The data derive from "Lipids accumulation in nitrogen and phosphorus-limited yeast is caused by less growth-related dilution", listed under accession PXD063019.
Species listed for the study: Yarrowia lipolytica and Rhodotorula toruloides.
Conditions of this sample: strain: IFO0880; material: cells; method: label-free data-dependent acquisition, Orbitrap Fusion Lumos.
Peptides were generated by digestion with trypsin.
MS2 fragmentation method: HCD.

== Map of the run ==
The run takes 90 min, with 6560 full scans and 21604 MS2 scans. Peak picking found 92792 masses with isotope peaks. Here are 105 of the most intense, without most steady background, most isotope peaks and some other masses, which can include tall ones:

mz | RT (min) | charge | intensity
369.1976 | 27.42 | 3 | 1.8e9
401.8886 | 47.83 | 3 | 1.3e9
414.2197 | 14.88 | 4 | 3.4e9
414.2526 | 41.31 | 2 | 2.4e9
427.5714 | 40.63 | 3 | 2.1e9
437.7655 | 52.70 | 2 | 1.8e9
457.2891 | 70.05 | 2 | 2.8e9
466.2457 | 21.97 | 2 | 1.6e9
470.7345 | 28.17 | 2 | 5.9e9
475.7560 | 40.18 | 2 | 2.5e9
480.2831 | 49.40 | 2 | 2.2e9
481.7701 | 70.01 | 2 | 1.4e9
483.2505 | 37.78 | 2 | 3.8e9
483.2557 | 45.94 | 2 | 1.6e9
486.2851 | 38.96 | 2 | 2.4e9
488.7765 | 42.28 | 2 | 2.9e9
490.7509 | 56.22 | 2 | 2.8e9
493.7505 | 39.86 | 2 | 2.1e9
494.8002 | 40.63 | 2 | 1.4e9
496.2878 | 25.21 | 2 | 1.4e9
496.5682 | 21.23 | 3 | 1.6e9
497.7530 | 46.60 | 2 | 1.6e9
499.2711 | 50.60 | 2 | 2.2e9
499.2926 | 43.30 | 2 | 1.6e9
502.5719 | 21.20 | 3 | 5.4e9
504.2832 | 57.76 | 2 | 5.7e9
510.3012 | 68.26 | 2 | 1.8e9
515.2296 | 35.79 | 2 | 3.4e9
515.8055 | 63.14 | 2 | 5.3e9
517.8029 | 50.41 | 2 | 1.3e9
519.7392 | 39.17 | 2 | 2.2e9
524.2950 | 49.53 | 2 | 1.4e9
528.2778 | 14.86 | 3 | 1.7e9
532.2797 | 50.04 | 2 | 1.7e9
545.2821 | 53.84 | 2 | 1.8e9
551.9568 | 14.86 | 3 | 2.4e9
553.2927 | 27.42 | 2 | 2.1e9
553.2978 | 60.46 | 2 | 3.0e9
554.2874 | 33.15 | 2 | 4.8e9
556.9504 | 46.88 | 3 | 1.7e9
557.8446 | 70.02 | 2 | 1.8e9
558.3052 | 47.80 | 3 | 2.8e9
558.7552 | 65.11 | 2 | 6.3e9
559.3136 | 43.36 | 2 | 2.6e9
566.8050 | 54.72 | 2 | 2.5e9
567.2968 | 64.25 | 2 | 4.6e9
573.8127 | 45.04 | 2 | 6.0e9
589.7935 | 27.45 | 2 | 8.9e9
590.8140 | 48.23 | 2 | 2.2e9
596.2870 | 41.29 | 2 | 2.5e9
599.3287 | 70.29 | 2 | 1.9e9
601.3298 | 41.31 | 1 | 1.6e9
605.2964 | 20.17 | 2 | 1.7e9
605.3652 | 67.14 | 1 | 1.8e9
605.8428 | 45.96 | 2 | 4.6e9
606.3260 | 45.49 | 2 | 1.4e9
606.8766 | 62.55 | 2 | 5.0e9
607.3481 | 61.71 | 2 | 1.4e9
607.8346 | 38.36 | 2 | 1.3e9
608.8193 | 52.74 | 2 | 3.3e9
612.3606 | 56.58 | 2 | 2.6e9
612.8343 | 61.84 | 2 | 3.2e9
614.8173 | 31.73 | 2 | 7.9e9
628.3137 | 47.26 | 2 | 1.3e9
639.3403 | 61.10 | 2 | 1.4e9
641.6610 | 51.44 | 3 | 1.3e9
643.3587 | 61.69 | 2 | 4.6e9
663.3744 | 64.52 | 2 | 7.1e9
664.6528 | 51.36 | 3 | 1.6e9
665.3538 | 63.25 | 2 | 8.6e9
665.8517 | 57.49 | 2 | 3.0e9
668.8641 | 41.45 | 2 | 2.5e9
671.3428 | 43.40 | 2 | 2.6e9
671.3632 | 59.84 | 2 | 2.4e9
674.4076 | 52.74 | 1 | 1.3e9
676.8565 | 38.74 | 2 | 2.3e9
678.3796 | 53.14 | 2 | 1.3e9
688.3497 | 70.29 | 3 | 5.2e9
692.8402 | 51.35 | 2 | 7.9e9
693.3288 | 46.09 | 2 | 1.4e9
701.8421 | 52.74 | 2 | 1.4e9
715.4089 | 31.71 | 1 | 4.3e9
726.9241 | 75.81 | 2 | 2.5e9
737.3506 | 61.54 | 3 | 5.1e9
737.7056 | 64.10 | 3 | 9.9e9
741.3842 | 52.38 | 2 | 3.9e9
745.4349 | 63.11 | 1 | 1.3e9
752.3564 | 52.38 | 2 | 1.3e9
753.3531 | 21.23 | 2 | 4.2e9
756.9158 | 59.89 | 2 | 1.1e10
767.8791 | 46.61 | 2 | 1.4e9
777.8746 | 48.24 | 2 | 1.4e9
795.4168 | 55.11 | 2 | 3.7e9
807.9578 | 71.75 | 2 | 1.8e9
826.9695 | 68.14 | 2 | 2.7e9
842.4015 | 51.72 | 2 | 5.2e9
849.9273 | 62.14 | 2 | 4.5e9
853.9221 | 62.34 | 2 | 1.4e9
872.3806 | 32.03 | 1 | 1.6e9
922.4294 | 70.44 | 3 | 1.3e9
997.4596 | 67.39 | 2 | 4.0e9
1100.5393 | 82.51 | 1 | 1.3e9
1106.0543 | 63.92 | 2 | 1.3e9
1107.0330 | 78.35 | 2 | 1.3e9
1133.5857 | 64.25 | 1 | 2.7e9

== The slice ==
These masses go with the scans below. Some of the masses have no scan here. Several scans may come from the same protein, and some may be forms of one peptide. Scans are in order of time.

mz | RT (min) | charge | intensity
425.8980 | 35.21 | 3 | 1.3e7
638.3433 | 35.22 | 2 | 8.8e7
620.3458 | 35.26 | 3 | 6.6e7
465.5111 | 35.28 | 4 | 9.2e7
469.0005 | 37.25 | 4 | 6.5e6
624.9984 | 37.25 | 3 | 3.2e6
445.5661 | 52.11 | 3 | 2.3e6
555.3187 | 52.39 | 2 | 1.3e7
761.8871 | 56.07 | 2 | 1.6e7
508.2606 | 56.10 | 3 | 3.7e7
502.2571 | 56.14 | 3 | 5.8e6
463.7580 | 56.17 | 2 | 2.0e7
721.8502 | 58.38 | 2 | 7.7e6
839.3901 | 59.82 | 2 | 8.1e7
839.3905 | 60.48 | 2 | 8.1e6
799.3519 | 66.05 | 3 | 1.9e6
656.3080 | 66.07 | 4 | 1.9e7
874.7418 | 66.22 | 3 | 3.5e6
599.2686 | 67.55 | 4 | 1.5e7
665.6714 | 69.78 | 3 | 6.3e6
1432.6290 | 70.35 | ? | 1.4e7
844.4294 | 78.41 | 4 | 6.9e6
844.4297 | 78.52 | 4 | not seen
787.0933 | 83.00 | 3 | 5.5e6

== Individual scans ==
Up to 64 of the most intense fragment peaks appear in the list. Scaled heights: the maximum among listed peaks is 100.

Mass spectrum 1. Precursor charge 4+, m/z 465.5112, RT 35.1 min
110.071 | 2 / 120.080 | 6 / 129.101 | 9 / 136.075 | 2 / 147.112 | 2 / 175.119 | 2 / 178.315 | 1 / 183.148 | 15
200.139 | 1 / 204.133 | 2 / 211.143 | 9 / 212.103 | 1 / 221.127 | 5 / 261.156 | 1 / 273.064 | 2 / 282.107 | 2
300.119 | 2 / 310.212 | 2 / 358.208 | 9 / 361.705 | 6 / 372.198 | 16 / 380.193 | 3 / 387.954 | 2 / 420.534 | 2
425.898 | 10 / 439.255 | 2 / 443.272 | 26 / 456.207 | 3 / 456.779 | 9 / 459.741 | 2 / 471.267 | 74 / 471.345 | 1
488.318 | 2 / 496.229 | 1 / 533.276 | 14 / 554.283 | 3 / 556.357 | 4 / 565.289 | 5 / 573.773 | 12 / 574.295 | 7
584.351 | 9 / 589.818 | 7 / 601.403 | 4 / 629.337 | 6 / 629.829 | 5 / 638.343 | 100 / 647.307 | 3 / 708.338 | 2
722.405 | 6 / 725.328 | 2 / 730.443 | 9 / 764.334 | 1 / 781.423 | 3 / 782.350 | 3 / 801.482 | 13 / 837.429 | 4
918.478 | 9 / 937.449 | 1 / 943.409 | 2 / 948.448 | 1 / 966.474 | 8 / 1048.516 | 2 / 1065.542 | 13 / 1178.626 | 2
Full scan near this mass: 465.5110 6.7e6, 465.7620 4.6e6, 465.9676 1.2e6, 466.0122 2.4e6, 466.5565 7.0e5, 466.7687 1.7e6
Matched peaks: 147.112 is y1 +K, 261.156 is y2 +N, 358.208 is y3 +P, 722.405 is y6 +ARH, 361.705 is y6²⁺, 837.429 is y7 +D, 966.474 is y8 +E, 1065.542 is y9 +V, 533.276 is y9²⁺, 1178.626 is y10 +I, 589.818 is y10²⁺, 638.343 is y11²⁺ +P, 425.898 is y11³⁺, 372.198 is b3 +RTN, 471.267 is b4 +V, 584.351 is b5 +I, 129.101 is y1-H2O, 1048.516 is y9-NH3, 629.337 is y11-H2O²⁺, 629.829 is y11-NH3²⁺, 443.272 is a4, 556.357 is a5, 183.148 is internal IP-CO, 211.143 is internal IP, 212.103 is internal PN, 310.212 is internal VIP, 439.255 is internal PIVE, 554.283 is internal PIVED, 110.071 is imm(H)
Suggested sequence: RTNVIPIVEDARHPNK [99%]
From: rRNA 2'-O-methyltransferase fibrillarin (FGENESH: predicted gene_4.175, A0A0K3CCA4)
Further peaks fit a co-eluting peptide: KAELLLSR (2+, m/z 465.29): 175.119 is y1, 200.139 is b2, 488.318 is y4, 601.403 is y5, 730.443 is y6, 801.482 is y7

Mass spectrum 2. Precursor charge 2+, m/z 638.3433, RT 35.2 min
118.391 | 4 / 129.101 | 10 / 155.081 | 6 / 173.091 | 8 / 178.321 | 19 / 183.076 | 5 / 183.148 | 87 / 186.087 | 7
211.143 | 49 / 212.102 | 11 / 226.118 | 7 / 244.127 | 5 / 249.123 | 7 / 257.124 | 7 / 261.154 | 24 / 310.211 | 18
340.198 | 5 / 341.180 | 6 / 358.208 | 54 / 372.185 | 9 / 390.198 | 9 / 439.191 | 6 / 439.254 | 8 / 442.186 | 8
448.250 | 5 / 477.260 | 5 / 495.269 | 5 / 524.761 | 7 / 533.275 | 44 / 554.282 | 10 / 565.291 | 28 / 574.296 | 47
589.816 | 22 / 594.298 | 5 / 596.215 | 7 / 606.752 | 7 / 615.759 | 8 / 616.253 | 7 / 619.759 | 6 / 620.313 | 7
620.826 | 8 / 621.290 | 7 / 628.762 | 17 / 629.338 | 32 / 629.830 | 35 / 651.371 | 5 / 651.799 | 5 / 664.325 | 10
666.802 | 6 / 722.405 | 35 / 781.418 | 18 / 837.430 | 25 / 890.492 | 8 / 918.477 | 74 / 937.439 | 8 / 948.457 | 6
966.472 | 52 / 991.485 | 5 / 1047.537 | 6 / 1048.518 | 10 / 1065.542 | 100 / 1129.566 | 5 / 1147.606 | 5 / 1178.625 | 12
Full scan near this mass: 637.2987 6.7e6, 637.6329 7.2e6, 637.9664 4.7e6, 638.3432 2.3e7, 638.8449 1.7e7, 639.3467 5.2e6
Relative to scan 1, the neutral mass is about 583.34 Da lighter. Shared peaks include that scan's y3, y6, y7, y8, y9, y9²⁺, y10 and y10²⁺.
Matched peaks: 261.154 is y2 +NK, 358.208 is y3 +P, 495.269 is y4 +H, 651.371 is y5 +R, 722.405 is y6 +A, 837.430 is y7 +D, 966.472 is y8 +E, 1065.542 is y9 +V, 533.275 is y9²⁺, 1178.625 is y10 +I, 589.816 is y10²⁺, 211.143 is b2 +PI, 310.211 is b3 +V, 439.254 is b4 +E, 554.282 is b5 +D, 781.418 is b7 +AR, 918.477 is b8 +H, 1129.566 is b10 +PN, 565.291 is b10²⁺, 129.101 is y1-H2O, 244.127 is y2-NH3, 340.198 is y3-H2O, 341.180 is y3-NH3, 948.457 is y8-H2O, 1047.537 is y9-H2O, 1048.518 is y9-NH3, 524.761 is y9-NH3²⁺, 183.148 is a2, 629.338 is p-H2O²⁺, 629.830 is p-NH3²⁺, 212.102 is internal PN
Suggested sequence: PIVEDARHPNK [99%]
From: rRNA 2'-O-methyltransferase fibrillarin (FGENESH: predicted gene_4.175, A0A0K3CCA4)

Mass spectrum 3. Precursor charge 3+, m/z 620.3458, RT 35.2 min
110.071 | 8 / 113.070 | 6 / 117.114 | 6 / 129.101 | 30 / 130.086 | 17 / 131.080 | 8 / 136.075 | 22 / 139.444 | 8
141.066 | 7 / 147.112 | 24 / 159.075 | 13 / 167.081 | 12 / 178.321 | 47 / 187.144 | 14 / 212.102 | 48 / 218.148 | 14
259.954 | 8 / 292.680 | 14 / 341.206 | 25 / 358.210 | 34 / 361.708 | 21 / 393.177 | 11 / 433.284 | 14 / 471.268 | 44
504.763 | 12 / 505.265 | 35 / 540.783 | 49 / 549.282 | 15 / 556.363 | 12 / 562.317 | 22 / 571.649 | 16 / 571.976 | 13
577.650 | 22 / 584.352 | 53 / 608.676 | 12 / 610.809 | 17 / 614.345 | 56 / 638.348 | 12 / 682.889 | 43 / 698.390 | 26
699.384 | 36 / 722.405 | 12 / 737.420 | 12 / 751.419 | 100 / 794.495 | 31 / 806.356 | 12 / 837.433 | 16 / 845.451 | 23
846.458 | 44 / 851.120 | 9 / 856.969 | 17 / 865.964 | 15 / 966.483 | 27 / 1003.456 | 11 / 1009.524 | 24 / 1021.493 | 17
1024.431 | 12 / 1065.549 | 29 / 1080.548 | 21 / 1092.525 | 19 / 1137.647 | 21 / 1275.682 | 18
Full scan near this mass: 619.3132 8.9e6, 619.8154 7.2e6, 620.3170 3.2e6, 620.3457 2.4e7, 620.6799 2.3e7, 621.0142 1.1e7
Same neutral mass as scan 1, at another charge and at about the same time. The peaks in common include scan 1's y1, y3, y6, y6²⁺, y7, y8, y9 and y11²⁺.
Matched peaks: 147.112 is y1 +K, 131.080 is y2²⁺ +N, 358.210 is y3 +P, 722.405 is y6 +ARH, 361.708 is y6²⁺, 837.433 is y7 +D, 966.483 is y8 +E, 1065.549 is y9 +V, 1275.682 is y11 +PI, 638.348 is y11²⁺, 471.268 is b4, 584.352 is b5 +I, 292.680 is b5²⁺, 341.206 is b6²⁺ +P, 794.495 is b7 +I, 1137.647 is b10 +VED, 682.889 is b12²⁺ +AR, 751.419 is b13²⁺ +H, 856.969 is b15²⁺ +PN, 129.101 is y1-H2O, 130.086 is y1-NH3, 556.363 is a5, 614.345 is p-H2O³⁺, 212.102 is internal PN, 505.265 is internal RHPN, 110.071 is imm(H)
Suggested sequence: RTNVIPIVEDARHPNK [99%]
From: rRNA 2'-O-methyltransferase fibrillarin (FGENESH: predicted gene_4.175, A0A0K3CCA4)
Further peaks fit a co-eluting peptide: ASAYFHETLAK (2+, m/z 619.31): 393.177 is b4, 698.390 is y6, 806.356 is b7, 845.451 is y7

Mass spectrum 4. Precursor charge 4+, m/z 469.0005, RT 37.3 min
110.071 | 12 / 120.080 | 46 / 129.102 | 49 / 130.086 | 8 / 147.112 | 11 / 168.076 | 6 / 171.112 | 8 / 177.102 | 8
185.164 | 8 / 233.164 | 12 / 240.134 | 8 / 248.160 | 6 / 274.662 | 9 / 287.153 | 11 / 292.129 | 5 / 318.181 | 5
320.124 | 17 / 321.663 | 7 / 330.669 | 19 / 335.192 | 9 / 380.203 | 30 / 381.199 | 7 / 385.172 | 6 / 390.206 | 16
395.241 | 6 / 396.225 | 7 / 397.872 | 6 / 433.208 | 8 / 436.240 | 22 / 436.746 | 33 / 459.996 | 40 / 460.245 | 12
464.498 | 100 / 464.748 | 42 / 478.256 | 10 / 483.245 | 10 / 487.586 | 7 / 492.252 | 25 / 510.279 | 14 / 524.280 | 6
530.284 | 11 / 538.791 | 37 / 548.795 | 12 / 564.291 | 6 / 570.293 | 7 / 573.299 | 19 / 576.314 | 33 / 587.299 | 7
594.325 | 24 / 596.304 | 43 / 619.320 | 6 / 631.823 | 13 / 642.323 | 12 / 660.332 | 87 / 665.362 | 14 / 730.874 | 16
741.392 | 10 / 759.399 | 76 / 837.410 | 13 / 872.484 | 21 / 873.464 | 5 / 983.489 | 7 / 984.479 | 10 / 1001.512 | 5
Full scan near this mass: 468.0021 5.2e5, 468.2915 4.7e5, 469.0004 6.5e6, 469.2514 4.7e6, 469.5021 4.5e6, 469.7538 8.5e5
Matched peaks: 147.112 is y1 +K, 248.160 is y2 +T, 335.192 is y3 +S, 436.240 is y4 +T, 573.299 is y5 +H, 287.153 is y5²⁺, 660.332 is y6 +S, 330.669 is y6²⁺, 759.399 is y7 +V, 380.203 is y7²⁺, 872.484 is y8 +I, 436.746 is y8²⁺, 510.279 is y9²⁺ +F, 538.791 is y10²⁺ +G, 596.304 is y11²⁺ +N(+0.98), 397.872 is y11³⁺, 631.823 is y12²⁺ +A, 730.874 is y14²⁺ +PT, 487.586 is y14³⁺, 530.284 is y15³⁺ +K, 1001.512 is b10, 129.102 is y1-H2O, 130.086 is y1-NH3, 642.323 is y6-H2O, 321.663 is y6-H2O²⁺, 741.392 is y7-H2O, 587.299 is y11-H2O²⁺, 168.076 is b2-H2O, 395.241 is b4-H2O, 396.225 is b4-NH3, 594.325 is b6-NH3, 665.362 is b7-NH3, 390.206 is b8-H2O²⁺, 837.410 is b9-NH3, 983.489 is b10-H2O, 984.479 is b10-NH3, 492.252 is b10-H2O²⁺, 548.795 is b11-H2O²⁺, 464.498 is p-H2O⁴⁺, 464.748 is p-NH3⁴⁺, 318.181 is internal GFI, 320.124 is internal N(+0.98)GF, 385.172 is internal PTAN(+0.98), 433.208 is internal N(+0.98)GFI, 110.071 is imm(H), 120.080 is imm(F)
Suggested sequence: QGVKPTAN(+0.98)GFIVSHTSTK [99%]
From: Pentafunctional AROM polypeptide (FGENESH: predicted gene_5.443, A0A0K3CEP5)

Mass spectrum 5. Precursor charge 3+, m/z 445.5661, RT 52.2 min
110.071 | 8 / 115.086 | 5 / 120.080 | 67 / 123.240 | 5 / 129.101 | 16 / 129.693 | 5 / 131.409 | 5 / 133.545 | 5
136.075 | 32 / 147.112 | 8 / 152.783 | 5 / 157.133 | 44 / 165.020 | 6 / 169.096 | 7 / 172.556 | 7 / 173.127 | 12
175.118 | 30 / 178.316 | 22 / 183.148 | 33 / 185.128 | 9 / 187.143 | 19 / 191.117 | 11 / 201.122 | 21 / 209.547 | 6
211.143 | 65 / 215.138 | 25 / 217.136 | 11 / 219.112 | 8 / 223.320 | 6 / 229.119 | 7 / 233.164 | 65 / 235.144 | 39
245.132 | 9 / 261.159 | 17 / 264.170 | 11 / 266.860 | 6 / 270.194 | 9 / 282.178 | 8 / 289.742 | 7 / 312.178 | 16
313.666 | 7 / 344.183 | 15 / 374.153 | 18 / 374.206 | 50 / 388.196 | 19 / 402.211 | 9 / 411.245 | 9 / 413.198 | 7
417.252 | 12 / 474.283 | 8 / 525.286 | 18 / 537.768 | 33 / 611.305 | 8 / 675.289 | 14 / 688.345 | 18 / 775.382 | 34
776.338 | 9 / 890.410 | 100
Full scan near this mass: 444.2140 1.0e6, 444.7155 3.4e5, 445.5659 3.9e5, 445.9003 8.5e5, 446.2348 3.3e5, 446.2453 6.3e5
Matched peaks: 175.118 is y1 +R, 312.178 is y2 +H, 411.245 is y3 +V, 525.286 is y4 +N, 688.345 is y5 +Y, 775.382 is y6 +S, 388.196 is y6²⁺, 890.410 is y7 +D, 537.768 is y9²⁺ +AI, 611.305 is y10²⁺ +F, 261.159 is b2 +LF, 233.164 is a2, 157.133 is internal AI-CO, 185.128 is internal AI, 191.117 is internal FA-CO, 201.122 is internal ID-CO, 219.112 is internal FA, 229.119 is internal ID, 110.071 is imm(H), 120.080 is imm(F), 136.075 is imm(Y)
Suggested sequence: LFAIDSYNVHR [99%]
From: RHTO0S26e01640g1_1 (RHTO0S_26e01640g, A0A061BJ55)

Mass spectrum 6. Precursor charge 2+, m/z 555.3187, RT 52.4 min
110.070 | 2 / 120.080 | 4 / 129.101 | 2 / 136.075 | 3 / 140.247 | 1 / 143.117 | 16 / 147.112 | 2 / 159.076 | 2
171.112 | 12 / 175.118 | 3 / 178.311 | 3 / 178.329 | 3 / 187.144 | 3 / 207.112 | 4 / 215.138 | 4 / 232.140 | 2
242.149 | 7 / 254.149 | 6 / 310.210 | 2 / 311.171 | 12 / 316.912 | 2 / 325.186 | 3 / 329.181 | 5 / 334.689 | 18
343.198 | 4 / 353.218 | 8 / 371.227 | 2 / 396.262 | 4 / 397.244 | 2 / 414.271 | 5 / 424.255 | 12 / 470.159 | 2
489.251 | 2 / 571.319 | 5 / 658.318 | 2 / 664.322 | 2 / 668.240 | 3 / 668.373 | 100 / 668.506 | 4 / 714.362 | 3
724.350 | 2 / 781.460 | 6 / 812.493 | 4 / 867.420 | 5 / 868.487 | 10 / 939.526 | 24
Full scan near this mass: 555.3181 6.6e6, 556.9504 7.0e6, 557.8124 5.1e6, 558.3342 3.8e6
Matched peaks: 175.118 is y1 +R, 232.140 is y2 +G, 571.319 is y5 +PLE, 668.373 is y6 +P, 334.689 is y6²⁺, 781.460 is y7 +L, 868.487 is y8 +S, 939.526 is y9 +A, 171.112 is b2 +AV, 242.149 is b3 +A, 329.181 is b4 +S, 311.171 is b4-H2O, 424.255 is b5-H2O, 143.117 is a2, 159.076 is internal AS, 371.227 is internal VASL
Suggested sequence: AVASLPPLEGR [99%]
From: Pentafunctional AROM polypeptide (FGENESH: predicted gene_5.443, A0A0K3CEP5)

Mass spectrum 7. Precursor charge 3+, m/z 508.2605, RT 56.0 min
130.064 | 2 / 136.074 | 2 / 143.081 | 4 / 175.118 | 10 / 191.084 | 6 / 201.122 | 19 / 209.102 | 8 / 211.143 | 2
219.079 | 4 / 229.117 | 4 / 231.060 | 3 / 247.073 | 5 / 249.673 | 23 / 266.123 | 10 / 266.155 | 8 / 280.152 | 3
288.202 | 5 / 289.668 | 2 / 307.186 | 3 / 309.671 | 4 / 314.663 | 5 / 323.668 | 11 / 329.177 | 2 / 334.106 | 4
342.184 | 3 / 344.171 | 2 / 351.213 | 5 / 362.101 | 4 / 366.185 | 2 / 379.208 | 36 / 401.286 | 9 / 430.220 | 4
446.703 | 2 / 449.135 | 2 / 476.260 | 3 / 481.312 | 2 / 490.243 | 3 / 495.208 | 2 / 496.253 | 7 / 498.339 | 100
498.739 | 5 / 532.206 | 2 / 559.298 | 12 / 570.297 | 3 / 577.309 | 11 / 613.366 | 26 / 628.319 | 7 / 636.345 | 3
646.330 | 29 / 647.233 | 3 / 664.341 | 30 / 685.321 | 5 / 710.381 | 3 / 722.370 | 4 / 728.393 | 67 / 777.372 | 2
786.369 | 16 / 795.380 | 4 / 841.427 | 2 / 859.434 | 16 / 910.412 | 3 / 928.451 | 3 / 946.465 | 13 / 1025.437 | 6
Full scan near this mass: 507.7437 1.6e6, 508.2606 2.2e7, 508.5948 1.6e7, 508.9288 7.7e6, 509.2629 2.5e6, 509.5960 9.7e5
Matched peaks: 175.118 is y1 +R, 288.202 is y2 +I, 401.286 is y3 +L, 498.339 is y4 +P, 249.673 is y4²⁺, 613.366 is y5 +D, 307.186 is y5²⁺, 728.393 is y6 +D, 859.434 is y7 +M, 430.220 is y7²⁺, 946.465 is y8 +S, 209.102 is b2 +AH, 266.123 is b3 +G, 379.208 is b4 +L, 476.260 is b5 +P, 577.309 is b6 +T, 664.341 is b7 +S, 795.380 is b8 +M, 910.412 is b9 +D, 1025.437 is b10 +D, 481.312 is y4-NH3, 710.381 is y6-H2O, 841.427 is y7-H2O, 928.451 is y8-H2O, 559.298 is b6-H2O, 280.152 is b6-H2O²⁺, 646.330 is b7-H2O, 323.668 is b7-H2O²⁺, 777.372 is b8-H2O, 446.703 is b9-H2O²⁺, 351.213 is a4, 636.345 is a7, 191.084 is internal SM-CO, 211.143 is internal LP, 219.079 is internal SM, 231.060 is internal DD, 247.073 is internal MD, 334.106 is internal SMD, 362.101 is internal MDD, 449.135 is internal SMDD, 532.206 is internal PTSMD, 647.233 is internal PTSMDD
Suggested sequence: AHGLPTSMDDPLIR [99%]
From: Pentafunctional AROM polypeptide (FGENESH: predicted gene_5.443, A0A0K3CEP5)

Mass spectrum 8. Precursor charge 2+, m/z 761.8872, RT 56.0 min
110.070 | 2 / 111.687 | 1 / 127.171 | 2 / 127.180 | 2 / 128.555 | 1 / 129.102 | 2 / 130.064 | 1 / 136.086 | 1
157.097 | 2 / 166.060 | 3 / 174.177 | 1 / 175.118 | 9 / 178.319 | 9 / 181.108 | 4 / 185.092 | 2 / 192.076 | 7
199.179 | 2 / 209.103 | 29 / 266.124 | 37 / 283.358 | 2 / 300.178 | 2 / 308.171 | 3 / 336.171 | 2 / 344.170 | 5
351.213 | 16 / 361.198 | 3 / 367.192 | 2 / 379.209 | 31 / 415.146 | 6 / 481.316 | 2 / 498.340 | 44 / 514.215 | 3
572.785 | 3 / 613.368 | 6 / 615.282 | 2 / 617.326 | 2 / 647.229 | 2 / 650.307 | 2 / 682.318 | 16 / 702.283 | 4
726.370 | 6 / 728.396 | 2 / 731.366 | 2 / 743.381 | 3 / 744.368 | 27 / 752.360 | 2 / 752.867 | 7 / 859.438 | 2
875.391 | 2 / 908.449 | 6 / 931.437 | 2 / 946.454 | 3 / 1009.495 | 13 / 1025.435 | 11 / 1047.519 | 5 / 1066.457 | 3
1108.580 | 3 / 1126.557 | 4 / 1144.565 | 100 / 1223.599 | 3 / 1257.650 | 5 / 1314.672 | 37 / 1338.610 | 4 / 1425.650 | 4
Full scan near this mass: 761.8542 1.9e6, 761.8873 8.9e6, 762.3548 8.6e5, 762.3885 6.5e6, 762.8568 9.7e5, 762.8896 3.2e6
Same neutral mass as scan 7, in a different charge state and at about the same time. The peaks in common include that scan's b4, b10, y1, y4, y5, y6, y7 and y8.
Matched peaks: 175.118 is y1 +R, 498.340 is y4 +PLI, 613.368 is y5 +D, 728.396 is y6 +D, 859.438 is y7 +M, 946.454 is y8 +S, 1047.519 is y9 +T, 1144.565 is y10 +P, 572.785 is y10²⁺, 1257.650 is y11 +L, 1314.672 is y12 +G, 726.370 is y13²⁺ +H, 209.103 is b2 +AH, 266.124 is b3 +G, 379.209 is b4 +L, 1025.435 is b10, 481.316 is y4-NH3, 1126.557 is y10-H2O, 361.198 is b4-H2O, 181.108 is a2, 351.213 is a4, 308.171 is internal HGL, 647.229 is internal PTSMDD, 110.070 is imm(H)
Suggested sequence: AHGLPTSMDDPLIR [99%]
From: Pentafunctional AROM polypeptide (FGENESH: predicted gene_5.443, A0A0K3CEP5)

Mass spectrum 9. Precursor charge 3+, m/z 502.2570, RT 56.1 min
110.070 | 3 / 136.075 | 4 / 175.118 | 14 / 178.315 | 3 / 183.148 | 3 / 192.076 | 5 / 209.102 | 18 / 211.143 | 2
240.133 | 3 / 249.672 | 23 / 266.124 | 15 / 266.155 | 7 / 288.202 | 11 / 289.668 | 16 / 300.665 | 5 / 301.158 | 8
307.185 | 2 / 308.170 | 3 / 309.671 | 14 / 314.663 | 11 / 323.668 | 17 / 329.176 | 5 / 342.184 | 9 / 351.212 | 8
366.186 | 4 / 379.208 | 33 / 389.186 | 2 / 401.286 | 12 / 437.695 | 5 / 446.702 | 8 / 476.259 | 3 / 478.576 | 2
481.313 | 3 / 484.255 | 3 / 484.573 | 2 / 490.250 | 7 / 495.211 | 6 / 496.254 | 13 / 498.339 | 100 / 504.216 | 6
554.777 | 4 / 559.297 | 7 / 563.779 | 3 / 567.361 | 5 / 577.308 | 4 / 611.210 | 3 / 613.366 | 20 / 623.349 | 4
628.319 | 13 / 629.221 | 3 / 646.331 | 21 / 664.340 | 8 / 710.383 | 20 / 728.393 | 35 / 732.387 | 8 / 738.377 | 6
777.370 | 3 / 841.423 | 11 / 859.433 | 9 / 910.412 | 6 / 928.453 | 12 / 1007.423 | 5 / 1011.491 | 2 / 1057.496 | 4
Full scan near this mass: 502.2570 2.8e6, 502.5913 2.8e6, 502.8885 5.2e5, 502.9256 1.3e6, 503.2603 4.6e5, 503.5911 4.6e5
Against scan 7, the neutral mass is about 18.01 Da lighter. The peaks in common include that scan's y2, y3, y4, y4²⁺, y5, y5²⁺, y6 and y7. Shifted by that mass: scan 7's b7 to 646.331, b8 to 777.370, b10 to 1007.423, y8 to 928.453.
Matched peaks: 175.118 is y1 +R, 288.202 is y2 +I, 401.286 is y3 +L, 498.339 is y4 +P, 249.672 is y4²⁺, 613.366 is y5 +D, 307.185 is y5²⁺, 728.393 is y6 +D, 859.433 is y7 +M, 928.453 is y8 +S(-18.01), 563.779 is y10²⁺ +PT, 478.576 is y13³⁺ +HGL, 209.102 is b2 +AH, 266.124 is b3 +G, 379.208 is b4 +L, 476.259 is b5 +P, 577.308 is b6 +T, 646.331 is b7 +S(-18.01), 323.668 is b7²⁺, 777.370 is b8 +M, 389.186 is b8²⁺, 446.702 is b9²⁺ +D, 1007.423 is b10 +D, 504.216 is b10²⁺, 481.313 is y4-NH3, 710.383 is y6-H2O, 841.423 is y7-H2O, 1011.491 is y9-H2O, 554.777 is y10-H2O²⁺, 559.297 is b6-H2O, 628.319 is b7-H2O, 314.663 is b7-H2O²⁺, 437.695 is b9-H2O²⁺, 495.211 is b10-H2O²⁺, 351.212 is a4, 496.254 is p-H2O³⁺, 183.148 is internal LP-CO, 211.143 is internal LP, 308.170 is internal HGL, 629.221 is internal PTS(-18.01)MDD, 110.070 is imm(H)
Suggested sequence: AHGLPTS(-18.01)MDDPLIR [80%]; else AHGLPTSMD(-18.01)DPLIR [5%]
Localization is not certain.
From: Pentafunctional AROM polypeptide (FGENESH: predicted gene_5.443, A0A0K3CEP5)

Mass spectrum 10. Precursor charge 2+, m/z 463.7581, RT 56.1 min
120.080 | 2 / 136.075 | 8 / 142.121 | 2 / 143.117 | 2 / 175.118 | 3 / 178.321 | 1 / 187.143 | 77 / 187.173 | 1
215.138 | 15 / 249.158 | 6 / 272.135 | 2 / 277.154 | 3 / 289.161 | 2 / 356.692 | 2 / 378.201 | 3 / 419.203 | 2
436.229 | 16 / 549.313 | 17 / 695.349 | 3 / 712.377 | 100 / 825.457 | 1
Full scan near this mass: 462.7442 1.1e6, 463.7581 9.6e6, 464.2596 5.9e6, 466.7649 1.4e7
Matched peaks: 175.118 is y1 +R, 289.161 is y2 +N, 436.229 is y3 +F, 549.313 is y4 +L, 712.377 is y5 +Y, 356.692 is y5²⁺, 825.457 is y6 +I, 215.138 is b2 +TI, 378.201 is b3 +Y, 272.135 is y2-NH3, 419.203 is y3-NH3, 695.349 is y5-NH3, 187.143 is a2, 249.158 is internal IY-CO, 277.154 is internal IY, 120.080 is imm(F), 136.075 is imm(Y)
Suggested sequence: TIYLFNR [99%]
From: Pentafunctional AROM polypeptide (FGENESH: predicted gene_5.443, A0A0K3CEP5)

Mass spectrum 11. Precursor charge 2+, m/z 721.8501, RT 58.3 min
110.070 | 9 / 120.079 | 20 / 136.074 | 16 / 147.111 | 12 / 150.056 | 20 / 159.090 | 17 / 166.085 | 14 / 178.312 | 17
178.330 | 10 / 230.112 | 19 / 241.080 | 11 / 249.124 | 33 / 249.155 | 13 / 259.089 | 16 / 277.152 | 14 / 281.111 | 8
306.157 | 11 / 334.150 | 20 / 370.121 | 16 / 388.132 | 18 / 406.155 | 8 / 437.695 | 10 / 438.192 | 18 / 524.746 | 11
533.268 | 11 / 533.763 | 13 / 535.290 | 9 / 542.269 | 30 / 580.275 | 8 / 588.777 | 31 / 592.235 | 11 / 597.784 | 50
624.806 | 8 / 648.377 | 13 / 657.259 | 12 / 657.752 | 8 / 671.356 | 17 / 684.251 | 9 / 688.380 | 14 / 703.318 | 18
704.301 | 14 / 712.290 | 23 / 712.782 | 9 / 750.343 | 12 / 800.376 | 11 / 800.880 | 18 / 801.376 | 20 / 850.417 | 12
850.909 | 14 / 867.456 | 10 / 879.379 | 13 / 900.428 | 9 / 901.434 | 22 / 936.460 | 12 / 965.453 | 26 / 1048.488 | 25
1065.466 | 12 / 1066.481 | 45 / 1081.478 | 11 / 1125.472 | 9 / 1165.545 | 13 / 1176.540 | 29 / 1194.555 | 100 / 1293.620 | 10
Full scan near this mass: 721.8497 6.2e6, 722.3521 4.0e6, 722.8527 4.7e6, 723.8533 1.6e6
Matched peaks: 150.056 is y1 +M, 249.124 is y2 +V, 648.377 is b6, 850.417 is b8 +SD, 965.453 is b9 +D, 533.763 is b10²⁺ +T, 1194.555 is b11 +Q, 597.784 is b11²⁺, 1293.620 is b12 +V, 1048.488 is b10-H2O, 524.746 is b10-H2O²⁺, 1176.540 is b11-H2O, 588.777 is b11-H2O²⁺, 110.070 is imm(H)
Suggested sequence: LGNLLHSDDTQVM [70%]; else other [30%]
From: Pentafunctional AROM polypeptide (FGENESH: predicted gene_5.443, A0A0K3CEP5), if the peptide is right

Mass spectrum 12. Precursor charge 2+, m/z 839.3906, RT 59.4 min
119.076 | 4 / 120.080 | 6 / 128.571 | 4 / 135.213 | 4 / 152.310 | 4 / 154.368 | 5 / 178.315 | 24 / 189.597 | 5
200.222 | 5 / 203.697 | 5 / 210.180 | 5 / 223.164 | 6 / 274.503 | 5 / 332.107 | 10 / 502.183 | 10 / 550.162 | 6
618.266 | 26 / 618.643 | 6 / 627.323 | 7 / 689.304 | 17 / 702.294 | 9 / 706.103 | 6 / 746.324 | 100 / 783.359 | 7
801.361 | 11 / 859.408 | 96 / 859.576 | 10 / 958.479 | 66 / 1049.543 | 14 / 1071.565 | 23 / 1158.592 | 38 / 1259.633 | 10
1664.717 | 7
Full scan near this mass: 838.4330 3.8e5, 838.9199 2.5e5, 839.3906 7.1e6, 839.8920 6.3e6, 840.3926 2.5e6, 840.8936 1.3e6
Matched peaks: 618.266 is y5, 689.304 is y6 +A, 746.324 is y7 +G, 859.408 is y8 +L, 958.479 is y9 +V, 1071.565 is y10 +L, 1158.592 is y11 +S, 1259.633 is y12 +T, 332.107 is b3 +TDD, 502.183 is b5-H2O, 702.294 is b7-H2O, 801.361 is b8-H2O
Suggested sequence: TDDSTSLVLGAGGTC(+125.05)R [99%]
From: Pentafunctional AROM polypeptide (FGENESH: predicted gene_5.443, A0A0K3CEP5)

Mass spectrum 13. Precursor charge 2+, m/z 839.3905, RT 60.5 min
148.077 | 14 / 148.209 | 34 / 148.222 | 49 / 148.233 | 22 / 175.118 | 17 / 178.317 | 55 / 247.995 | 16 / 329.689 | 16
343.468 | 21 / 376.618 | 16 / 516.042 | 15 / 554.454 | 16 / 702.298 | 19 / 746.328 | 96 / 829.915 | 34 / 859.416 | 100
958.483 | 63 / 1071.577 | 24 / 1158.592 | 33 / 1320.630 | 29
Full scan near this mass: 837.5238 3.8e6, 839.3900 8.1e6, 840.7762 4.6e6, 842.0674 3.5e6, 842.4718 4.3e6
Same precursor as scan 12. Shared peaks include scan 12's y7, y8, y9, y10 and y11.
Matched peaks: 175.118 is y1 +R, 746.328 is y7, 859.416 is y8 +L, 958.483 is y9 +V, 1071.577 is y10 +L, 1158.592 is y11 +S, 702.298 is b7-H2O
Suggested sequence: TDDSTSLVLGAGGTC(+125.05)R [90%]
From: Pentafunctional AROM polypeptide (FGENESH: predicted gene_5.443, A0A0K3CEP5)

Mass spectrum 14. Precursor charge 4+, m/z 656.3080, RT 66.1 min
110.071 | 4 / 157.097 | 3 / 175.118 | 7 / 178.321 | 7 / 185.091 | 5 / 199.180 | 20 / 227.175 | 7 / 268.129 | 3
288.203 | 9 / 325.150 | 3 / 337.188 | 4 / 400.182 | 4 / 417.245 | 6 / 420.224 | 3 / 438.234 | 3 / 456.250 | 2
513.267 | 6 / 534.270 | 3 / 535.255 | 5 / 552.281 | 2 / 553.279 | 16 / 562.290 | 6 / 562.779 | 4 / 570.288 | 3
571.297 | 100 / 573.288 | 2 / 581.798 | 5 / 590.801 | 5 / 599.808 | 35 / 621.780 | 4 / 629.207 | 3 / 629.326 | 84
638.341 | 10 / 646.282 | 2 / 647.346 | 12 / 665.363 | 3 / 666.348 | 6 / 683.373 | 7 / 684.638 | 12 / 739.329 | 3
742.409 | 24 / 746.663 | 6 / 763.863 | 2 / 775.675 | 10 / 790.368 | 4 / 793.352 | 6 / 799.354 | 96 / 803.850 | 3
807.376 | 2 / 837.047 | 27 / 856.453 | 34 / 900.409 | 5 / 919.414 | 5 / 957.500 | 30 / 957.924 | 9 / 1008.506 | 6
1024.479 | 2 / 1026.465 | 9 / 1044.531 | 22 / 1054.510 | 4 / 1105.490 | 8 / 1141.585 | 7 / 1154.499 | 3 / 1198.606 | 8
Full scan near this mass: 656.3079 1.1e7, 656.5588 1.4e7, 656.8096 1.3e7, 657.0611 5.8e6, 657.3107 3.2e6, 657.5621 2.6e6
Matched peaks: 175.118 is y1 +R, 790.368 is y7, 919.414 is y8 +E, 1105.490 is y9 +W, 621.780 is y10²⁺ +H, 763.863 is y13²⁺ +GNL, 807.376 is y14²⁺ +S, 900.409 is y15²⁺ +W, 957.924 is y16²⁺ +D, 684.638 is y17³⁺ +H, 746.663 is y18³⁺ +W, 775.675 is y19³⁺ +S, 799.354 is y20³⁺ +A, 837.047 is y21³⁺ +I, 227.175 is b2 +II, 1154.499 is y19-NH3²⁺, 199.180 is a2, 400.182 is internal EAAQ, 110.071 is imm(H)
Suggested sequence: IIASWHDWSGNLHWESEEAAQR [99%]
From: Pentafunctional AROM polypeptide (FGENESH: predicted gene_5.443, A0A0K3CEP5)

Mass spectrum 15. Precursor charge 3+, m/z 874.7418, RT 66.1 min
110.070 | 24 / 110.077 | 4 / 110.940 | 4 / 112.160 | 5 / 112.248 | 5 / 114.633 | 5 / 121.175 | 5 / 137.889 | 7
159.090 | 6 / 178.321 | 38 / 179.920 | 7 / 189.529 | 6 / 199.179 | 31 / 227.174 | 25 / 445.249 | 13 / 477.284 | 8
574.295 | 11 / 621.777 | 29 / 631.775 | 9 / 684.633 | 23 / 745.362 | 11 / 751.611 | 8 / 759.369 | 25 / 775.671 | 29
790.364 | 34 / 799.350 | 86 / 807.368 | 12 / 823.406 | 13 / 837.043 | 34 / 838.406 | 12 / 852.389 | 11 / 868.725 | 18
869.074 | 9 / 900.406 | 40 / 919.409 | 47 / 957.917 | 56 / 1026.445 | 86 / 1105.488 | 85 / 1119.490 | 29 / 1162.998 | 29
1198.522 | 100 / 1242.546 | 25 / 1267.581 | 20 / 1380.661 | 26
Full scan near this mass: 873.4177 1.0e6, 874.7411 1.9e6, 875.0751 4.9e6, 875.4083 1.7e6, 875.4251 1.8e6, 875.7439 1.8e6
Same neutral mass as scan 14, at another charge and at about the same time. Recurring here: that scan's y9, y10²⁺, y14²⁺, y15²⁺, y16²⁺, y19³⁺, y20³⁺ and y21³⁺.
Matched peaks: 445.249 is y4, 574.295 is y5 +E, 790.364 is y7 +SE, 919.409 is y8 +E, 1105.488 is y9 +W, 1242.546 is y10 +H, 621.777 is y10²⁺, 807.368 is y14²⁺, 900.406 is y15²⁺ +W, 957.917 is y16²⁺ +D, 1026.445 is y17²⁺ +H, 1119.490 is y18²⁺ +W, 1162.998 is y19²⁺ +S, 775.671 is y19³⁺, 1198.522 is y20²⁺ +A, 799.350 is y20³⁺, 837.043 is y21³⁺ +I, 227.174 is b2 +II, 823.406 is b7, 1267.581 is b11, 1380.661 is b12 +L, 759.369 is b13²⁺ +H, 199.179 is a2, 868.725 is p-H2O³⁺, 869.074 is p-NH3³⁺, 110.070 is imm(H), 159.090 is imm(W)
Suggested sequence: IIASWHDWSGNLHWESEEAAQR [99%]
From: Pentafunctional AROM polypeptide (FGENESH: predicted gene_5.443, A0A0K3CEP5)

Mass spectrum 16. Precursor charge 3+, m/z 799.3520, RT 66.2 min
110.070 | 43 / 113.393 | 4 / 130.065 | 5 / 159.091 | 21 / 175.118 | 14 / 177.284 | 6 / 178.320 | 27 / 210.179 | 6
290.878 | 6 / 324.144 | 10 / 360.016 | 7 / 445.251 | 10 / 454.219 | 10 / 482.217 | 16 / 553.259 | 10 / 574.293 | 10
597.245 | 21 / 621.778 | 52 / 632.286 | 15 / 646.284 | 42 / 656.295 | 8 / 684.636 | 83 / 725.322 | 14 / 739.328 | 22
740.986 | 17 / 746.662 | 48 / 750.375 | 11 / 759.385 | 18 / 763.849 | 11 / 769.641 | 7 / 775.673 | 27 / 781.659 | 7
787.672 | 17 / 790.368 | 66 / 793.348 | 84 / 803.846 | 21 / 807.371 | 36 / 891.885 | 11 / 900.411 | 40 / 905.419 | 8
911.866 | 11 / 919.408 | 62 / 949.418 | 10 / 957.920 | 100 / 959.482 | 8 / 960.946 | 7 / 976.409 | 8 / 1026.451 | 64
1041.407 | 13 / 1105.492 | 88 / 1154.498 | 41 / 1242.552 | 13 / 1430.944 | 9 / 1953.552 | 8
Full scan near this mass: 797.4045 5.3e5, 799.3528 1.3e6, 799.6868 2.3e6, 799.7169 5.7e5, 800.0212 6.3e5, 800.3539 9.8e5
Against scan 14, the neutral mass is about 226.17 Da lighter. The two peak together, so the shorter may have broken off the longer in the ion source. Shared peaks include scan 14's y10²⁺, y13²⁺, y14²⁺, y15²⁺, y16²⁺, y17³⁺, y18³⁺ and y19³⁺.
Matched peaks: 175.118 is y1 +R, 445.251 is y4 +AAQ, 574.293 is y5 +E, 790.368 is y7 +SE, 919.408 is y8 +E, 1105.492 is y9 +W, 1242.552 is y10 +H, 621.778 is y10²⁺, 763.849 is y13²⁺ +GNL, 807.371 is y14²⁺ +S, 900.411 is y15²⁺ +W, 957.920 is y16²⁺ +D, 1026.451 is y17²⁺ +H, 684.636 is y17³⁺, 746.662 is y18³⁺ +W, 775.673 is y19³⁺ +S, 482.217 is b4, 597.245 is b5 +D, 1041.407 is b9, 1154.498 is b10 +L, 646.284 is b11²⁺ +H, 739.328 is b12²⁺ +W, 803.846 is b13²⁺ +E, 976.409 is b16²⁺ +SEE, 891.885 is y15-NH3²⁺, 949.418 is y16-NH3²⁺, 454.219 is a4, 793.348 is p-H2O³⁺, 324.144 is internal WH, 110.070 is imm(H), 159.091 is imm(W)
Suggested sequence: ASWHDWSGNLHWESEEAAQR [99%]
From: Pentafunctional AROM polypeptide (FGENESH: predicted gene_5.443, A0A0K3CEP5)

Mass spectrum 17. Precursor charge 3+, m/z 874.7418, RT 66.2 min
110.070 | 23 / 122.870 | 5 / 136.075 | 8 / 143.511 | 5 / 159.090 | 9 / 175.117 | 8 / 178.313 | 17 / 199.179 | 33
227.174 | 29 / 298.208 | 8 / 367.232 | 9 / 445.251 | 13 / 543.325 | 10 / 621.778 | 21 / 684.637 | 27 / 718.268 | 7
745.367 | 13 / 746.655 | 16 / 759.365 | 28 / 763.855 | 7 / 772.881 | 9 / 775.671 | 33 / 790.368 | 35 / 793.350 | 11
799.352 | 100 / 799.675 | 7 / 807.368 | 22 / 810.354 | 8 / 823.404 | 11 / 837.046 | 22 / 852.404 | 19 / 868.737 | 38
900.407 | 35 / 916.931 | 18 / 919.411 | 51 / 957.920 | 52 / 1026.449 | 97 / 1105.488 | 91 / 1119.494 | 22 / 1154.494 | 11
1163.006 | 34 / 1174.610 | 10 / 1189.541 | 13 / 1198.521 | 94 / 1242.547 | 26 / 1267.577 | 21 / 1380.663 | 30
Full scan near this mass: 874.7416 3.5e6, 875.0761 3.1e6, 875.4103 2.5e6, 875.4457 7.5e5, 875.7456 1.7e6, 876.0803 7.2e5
Same precursor as scan 15 and at about the same time. Recurring here: scan 15's y16²⁺, y17²⁺, y18²⁺, y19²⁺, y19³⁺, y20²⁺, y20³⁺ and y21³⁺.
Matched peaks: 175.117 is y1 +R, 445.251 is y4 +AAQ, 790.368 is y7 +SEE, 919.411 is y8 +E, 1105.488 is y9 +W, 1242.547 is y10 +H, 621.778 is y10²⁺, 763.855 is y13²⁺ +GNL, 807.368 is y14²⁺ +S, 900.407 is y15²⁺ +W, 957.920 is y16²⁺ +D, 1026.449 is y17²⁺ +H, 1119.494 is y18²⁺ +W, 1163.006 is y19²⁺ +S, 775.671 is y19³⁺, 1198.521 is y20²⁺ +A, 799.352 is y20³⁺, 837.046 is y21³⁺ +I, 227.174 is b2 +II, 298.208 is b3 +A, 823.404 is b7, 1267.577 is b11, 1380.663 is b12 +L, 759.365 is b13²⁺ +H, 852.404 is b14²⁺ +W, 916.931 is b15²⁺ +E, 1154.494 is y19-NH3²⁺, 367.232 is b4-H2O, 199.179 is a2, 868.737 is p-H2O³⁺, 110.070 is imm(H), 159.090 is imm(W)
Suggested sequence: IIASWHDWSGNLHWESEEAAQR [99%]
From: Pentafunctional AROM polypeptide (FGENESH: predicted gene_5.443, A0A0K3CEP5)

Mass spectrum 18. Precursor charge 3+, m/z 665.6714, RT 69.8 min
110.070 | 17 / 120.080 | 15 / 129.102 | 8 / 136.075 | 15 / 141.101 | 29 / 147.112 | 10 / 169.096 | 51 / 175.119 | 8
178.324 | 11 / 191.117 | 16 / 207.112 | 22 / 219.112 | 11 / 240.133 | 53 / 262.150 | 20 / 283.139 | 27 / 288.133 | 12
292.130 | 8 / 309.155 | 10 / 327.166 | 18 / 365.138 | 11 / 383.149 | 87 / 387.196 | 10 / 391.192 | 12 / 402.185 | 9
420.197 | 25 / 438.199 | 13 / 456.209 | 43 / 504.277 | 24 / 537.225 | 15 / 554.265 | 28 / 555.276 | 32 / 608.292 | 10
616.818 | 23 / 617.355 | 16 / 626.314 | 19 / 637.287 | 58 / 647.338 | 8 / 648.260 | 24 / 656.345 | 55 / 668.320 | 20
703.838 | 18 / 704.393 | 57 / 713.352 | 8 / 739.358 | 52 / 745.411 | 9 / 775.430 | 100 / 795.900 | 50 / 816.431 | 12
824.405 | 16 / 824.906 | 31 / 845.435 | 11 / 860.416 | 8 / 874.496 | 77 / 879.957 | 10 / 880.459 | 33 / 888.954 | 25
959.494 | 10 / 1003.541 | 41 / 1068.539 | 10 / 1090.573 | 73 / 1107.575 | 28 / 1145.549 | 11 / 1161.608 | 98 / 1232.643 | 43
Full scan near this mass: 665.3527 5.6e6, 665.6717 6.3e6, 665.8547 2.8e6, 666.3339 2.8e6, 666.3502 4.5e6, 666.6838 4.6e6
Matched peaks: 147.112 is y1 +K, 617.355 is y5, 745.411 is y7 +GA, 1107.575 is y11, 668.320 is y12²⁺ +C(+125.05), 703.838 is y13²⁺ +A, 845.435 is y16²⁺ +VLA, 888.954 is y17²⁺ +S, 219.112 is b2 +AF, 739.358 is b15²⁺, 795.900 is b16²⁺ +L, 860.416 is b17²⁺ +E, 129.102 is y1-H2O, 1090.573 is y11-NH3, 879.957 is y17-H2O²⁺, 288.133 is b3-H2O, 387.196 is b4-H2O, 191.117 is a2, 420.197 is internal PGAHG, 110.070 is imm(H), 120.080 is imm(F)
Suggested sequence: AFSVLAAC(+125.05)PGAHGAVLEEK [99%]
From: Pentafunctional AROM polypeptide (FGENESH: predicted gene_5.443, A0A0K3CEP5)

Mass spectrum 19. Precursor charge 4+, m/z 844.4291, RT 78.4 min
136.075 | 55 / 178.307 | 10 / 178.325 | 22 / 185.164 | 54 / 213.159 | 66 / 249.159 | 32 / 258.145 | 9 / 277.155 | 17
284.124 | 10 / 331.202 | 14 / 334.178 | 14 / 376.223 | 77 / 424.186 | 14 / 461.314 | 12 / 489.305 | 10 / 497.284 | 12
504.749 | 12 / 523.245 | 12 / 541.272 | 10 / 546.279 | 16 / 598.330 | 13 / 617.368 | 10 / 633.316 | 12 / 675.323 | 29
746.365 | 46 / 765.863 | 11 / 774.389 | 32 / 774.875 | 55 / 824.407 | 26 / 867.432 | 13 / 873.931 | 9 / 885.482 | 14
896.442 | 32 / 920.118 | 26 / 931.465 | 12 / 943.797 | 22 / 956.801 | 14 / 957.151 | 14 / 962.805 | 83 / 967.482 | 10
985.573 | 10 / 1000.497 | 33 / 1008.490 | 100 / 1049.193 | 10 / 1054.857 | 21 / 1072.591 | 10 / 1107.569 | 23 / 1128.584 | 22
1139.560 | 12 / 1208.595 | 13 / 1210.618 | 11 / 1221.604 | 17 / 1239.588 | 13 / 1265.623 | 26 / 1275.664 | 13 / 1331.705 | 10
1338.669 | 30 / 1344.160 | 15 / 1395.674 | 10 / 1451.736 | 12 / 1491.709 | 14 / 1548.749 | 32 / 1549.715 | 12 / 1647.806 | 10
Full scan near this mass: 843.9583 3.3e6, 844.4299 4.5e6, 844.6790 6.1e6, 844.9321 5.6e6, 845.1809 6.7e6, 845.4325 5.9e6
Matched peaks: 546.279 is y4, 675.323 is y5 +E, 774.389 is y6 +V, 1008.490 is y8 +YA, 504.749 is y8²⁺, 1107.569 is y9 +V, 1208.595 is y10 +T, 1265.623 is y11 +G, 633.316 is y11²⁺, 1491.709 is y13 +PE, 746.365 is y13²⁺, 1548.749 is y14 +G, 774.875 is y14²⁺, 1647.806 is y15 +V, 824.407 is y15²⁺, 873.931 is y16²⁺ +V, 931.465 is y17²⁺ +D, 1221.604 is y23²⁺, 867.432 is y25³⁺ +GT, 1344.160 is y26²⁺ +S, 896.442 is y26³⁺, 920.118 is y27³⁺ +A, 943.797 is y28³⁺ +A, 962.805 is y29³⁺ +G, 1000.497 is y30³⁺ +L, 1054.857 is y31³⁺ +Y, 213.159 is b2 +VL, 376.223 is b3 +Y, 489.305 is b4 +L, 617.368 is b6 +GA, 765.863 is y14-H2O²⁺, 185.164 is a2, 461.314 is a4, 249.159 is internal LY-CO, 258.145 is internal GTV, 277.155 is internal LY, 284.124 is internal GPE, 334.178 is internal YLG, 136.075 is imm(Y)
Suggested sequence: VLYLGAASGTSVSHVADVVGPEGTVYAVEFSHR [99%]
From: rRNA 2'-O-methyltransferase fibrillarin (FGENESH: predicted gene_4.175, A0A0K3CCA4)

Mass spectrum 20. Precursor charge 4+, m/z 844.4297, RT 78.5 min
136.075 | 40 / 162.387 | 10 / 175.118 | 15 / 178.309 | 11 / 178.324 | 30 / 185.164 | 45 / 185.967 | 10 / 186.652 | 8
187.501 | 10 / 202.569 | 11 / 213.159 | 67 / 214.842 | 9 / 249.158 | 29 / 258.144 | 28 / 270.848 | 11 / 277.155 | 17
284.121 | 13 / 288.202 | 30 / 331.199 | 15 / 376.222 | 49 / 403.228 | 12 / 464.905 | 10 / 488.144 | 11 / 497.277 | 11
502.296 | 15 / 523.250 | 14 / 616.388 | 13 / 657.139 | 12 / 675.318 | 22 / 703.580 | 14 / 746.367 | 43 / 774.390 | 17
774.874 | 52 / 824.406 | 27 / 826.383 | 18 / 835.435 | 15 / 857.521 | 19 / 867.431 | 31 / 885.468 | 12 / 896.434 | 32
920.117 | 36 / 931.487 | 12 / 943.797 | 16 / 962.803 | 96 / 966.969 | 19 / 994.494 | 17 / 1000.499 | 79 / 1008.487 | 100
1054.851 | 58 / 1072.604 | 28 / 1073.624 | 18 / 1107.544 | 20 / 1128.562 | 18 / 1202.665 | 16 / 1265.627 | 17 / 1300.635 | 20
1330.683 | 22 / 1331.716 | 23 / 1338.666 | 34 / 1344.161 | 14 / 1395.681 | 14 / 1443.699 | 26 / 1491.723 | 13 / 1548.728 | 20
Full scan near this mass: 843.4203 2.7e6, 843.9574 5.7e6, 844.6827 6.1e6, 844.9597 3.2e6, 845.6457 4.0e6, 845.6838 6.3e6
Same precursor as scan 19 and at about the same time. Recurring here: scan 19's y25³⁺, y26²⁺, y26³⁺, y27³⁺, y28³⁺, y29³⁺, y30³⁺ and y31³⁺.
Matched peaks: 175.118 is y1 +R, 675.318 is y5, 774.390 is y6 +V, 1008.487 is y8 +YA, 1107.544 is y9 +V, 1265.627 is y11 +GT, 1491.723 is y13 +PE, 746.367 is y13²⁺, 1548.728 is y14 +G, 774.874 is y14²⁺, 824.406 is y15²⁺ +V, 966.969 is y18²⁺ +ADV, 1128.562 is y21²⁺ +SHV, 1300.635 is y25²⁺, 867.431 is y25³⁺, 1344.161 is y26²⁺ +S, 896.434 is y26³⁺, 920.117 is y27³⁺ +A, 943.797 is y28³⁺ +A, 1443.699 is y29²⁺ +G, 962.803 is y29³⁺, 1000.499 is y30³⁺ +L, 1054.851 is y31³⁺ +Y, 213.159 is b2 +VL, 376.222 is b3 +Y, 185.164 is a2, 249.158 is internal LY-CO, 258.144 is internal GTV, 277.155 is internal LY, 284.121 is internal GPE, 136.075 is imm(Y)
Suggested sequence: VLYLGAASGTSVSHVADVVGPEGTVYAVEFSHR [99%]
From: rRNA 2'-O-methyltransferase fibrillarin (FGENESH: predicted gene_4.175, A0A0K3CCA4)

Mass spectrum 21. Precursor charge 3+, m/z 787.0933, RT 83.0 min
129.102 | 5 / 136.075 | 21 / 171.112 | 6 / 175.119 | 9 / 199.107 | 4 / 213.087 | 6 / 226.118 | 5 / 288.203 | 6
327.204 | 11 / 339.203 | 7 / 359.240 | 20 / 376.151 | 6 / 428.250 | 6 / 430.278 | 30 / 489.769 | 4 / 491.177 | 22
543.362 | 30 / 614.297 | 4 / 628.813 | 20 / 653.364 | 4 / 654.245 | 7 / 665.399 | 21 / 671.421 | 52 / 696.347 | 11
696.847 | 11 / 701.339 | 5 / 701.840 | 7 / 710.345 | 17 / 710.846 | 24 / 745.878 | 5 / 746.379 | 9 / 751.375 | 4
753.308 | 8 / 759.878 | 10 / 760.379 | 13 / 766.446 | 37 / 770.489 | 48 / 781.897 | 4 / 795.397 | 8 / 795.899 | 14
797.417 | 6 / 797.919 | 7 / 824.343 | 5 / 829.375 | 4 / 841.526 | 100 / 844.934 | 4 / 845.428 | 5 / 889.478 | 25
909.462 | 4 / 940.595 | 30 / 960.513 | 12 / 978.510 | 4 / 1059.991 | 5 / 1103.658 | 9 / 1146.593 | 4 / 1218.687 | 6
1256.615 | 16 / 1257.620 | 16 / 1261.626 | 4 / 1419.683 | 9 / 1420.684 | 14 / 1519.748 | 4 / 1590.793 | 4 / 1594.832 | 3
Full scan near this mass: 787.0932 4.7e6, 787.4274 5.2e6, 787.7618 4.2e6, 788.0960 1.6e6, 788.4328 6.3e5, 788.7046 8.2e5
Matched peaks: 175.119 is y1 +R, 288.203 is y2 +L, 359.240 is y3 +A, 430.278 is y4 +A, 543.362 is y5 +L, 671.421 is y6 +Q, 770.489 is y7 +V, 841.526 is y8 +A, 940.595 is y9 +V, 1103.658 is y10 +Y, 1218.687 is y11 +D, 797.417 is y14²⁺ +PDY, 199.107 is b2 +TP, 428.250 is b4 +TK, 653.364 is b6 +PQ, 766.446 is b7 +I, 489.769 is b9²⁺ +PD, 1256.615 is b11 +YD, 628.813 is b11²⁺, 1419.683 is b12 +Y, 710.345 is b12²⁺, 759.878 is b13²⁺ +V, 795.397 is b14²⁺ +A, 844.934 is b15²⁺ +V, 960.513 is b9-H2O, 701.339 is b12-H2O²⁺, 171.112 is a2, 213.087 is internal PD, 226.118 is internal PQ, 327.204 is internal PTK, 339.203 is internal PQI, 376.151 is internal PDY, 491.177 is internal PDYD, 654.245 is internal PDYDY, 665.399 is internal PTKPQI, 753.308 is internal PDYDYV, 136.075 is imm(Y), 701.840 is b12-H2O²⁺ M+1, 710.846 is b12²⁺ M+1, 760.379 is b13²⁺ M+1, 795.899 is b14²⁺ M+1, 797.919 is y14²⁺ M+1, 845.428 is b15²⁺ M+1, 1257.620 is b11 M+1, 1420.684 is b12 M+1
Suggested sequence: TPTKPQIPDYDYVAVQLAALR [99%]
From: Pentafunctional AROM polypeptide (FGENESH: predicted gene_5.443, A0A0K3CEP5)

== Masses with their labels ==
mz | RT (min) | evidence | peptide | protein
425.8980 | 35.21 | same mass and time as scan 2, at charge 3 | PIVEDARHPNK | rRNA 2'-O-methyltransferase fibrillarin (A0A0K3CCA4)
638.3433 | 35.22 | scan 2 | PIVEDARHPNK | rRNA 2'-O-methyltransferase fibrillarin (A0A0K3CCA4)
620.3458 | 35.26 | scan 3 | RTNVIPIVEDARHPNK | rRNA 2'-O-methyltransferase fibrillarin (A0A0K3CCA4)
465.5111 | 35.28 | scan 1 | RTNVIPIVEDARHPNK | rRNA 2'-O-methyltransferase fibrillarin (A0A0K3CCA4)
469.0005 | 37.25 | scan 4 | QGVKPTAN(+0.98)GFIVSHTSTK | Pentafunctional AROM polypeptide (A0A0K3CEP5)
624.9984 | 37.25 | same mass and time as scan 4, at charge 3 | QGVKPTAN(+0.98)GFIVSHTSTK | Pentafunctional AROM polypeptide (A0A0K3CEP5)
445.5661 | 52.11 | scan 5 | LFAIDSYNVHR | RHTO0S26e01640g1_1 (A0A061BJ55)
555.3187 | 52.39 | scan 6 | AVASLPPLEGR | Pentafunctional AROM polypeptide (A0A0K3CEP5)
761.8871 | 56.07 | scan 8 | AHGLPTSMDDPLIR | Pentafunctional AROM polypeptide (A0A0K3CEP5)
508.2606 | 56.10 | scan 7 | AHGLPTSMDDPLIR | Pentafunctional AROM polypeptide (A0A0K3CEP5)
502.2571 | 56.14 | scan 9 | AHGLPTS(-18.01)MDDPLIR (site uncertain) | Pentafunctional AROM polypeptide (A0A0K3CEP5)
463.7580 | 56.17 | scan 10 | TIYLFNR | Pentafunctional AROM polypeptide (A0A0K3CEP5)
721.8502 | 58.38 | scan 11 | LGNLLHSDDTQVM (uncertain) | Pentafunctional AROM polypeptide (A0A0K3CEP5), if the peptide is right
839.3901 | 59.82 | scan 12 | TDDSTSLVLGAGGTC(+125.05)R | Pentafunctional AROM polypeptide (A0A0K3CEP5)
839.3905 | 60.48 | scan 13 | TDDSTSLVLGAGGTC(+125.05)R | Pentafunctional AROM polypeptide (A0A0K3CEP5)
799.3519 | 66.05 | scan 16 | ASWHDWSGNLHWESEEAAQR | Pentafunctional AROM polypeptide (A0A0K3CEP5)
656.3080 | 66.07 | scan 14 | IIASWHDWSGNLHWESEEAAQR | Pentafunctional AROM polypeptide (A0A0K3CEP5)
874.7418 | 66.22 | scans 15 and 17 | IIASWHDWSGNLHWESEEAAQR | Pentafunctional AROM polypeptide (A0A0K3CEP5)
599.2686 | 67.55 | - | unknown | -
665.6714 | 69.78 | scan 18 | AFSVLAAC(+125.05)PGAHGAVLEEK | Pentafunctional AROM polypeptide (A0A0K3CEP5)
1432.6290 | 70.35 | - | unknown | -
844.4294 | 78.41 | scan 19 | VLYLGAASGTSVSHVADVVGPEGTVYAVEFSHR | rRNA 2'-O-methyltransferase fibrillarin (A0A0K3CCA4)
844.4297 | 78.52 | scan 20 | VLYLGAASGTSVSHVADVVGPEGTVYAVEFSHR | rRNA 2'-O-methyltransferase fibrillarin (A0A0K3CCA4)
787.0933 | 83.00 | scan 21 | TPTKPQIPDYDYVAVQLAALR | Pentafunctional AROM polypeptide (A0A0K3CEP5)

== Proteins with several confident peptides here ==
- Scans 1, 2, 3, 19 and 20: 3 peptides of rRNA 2'-O-methyltransferase fibrillarin (FGENESH: predicted gene_4.175, A0A0K3CCA4). These scans cover residues 179-211 and 223-238 of its 335 residues.
- Scans 4, 6, 7, 8, 9, 10, 12, 13, 14, 15, 16, 17, 18 and 21: 9 peptides of Pentafunctional AROM polypeptide (FGENESH: predicted gene_5.443, A0A0K3CEP5). These scans cover residues 331-344, 746-756, 831-849, 1057-1074, 1146-1166, 1232-1253, 1466-1481 and 1494-1500 of its 1635 residues. Scan 11 may belong here too.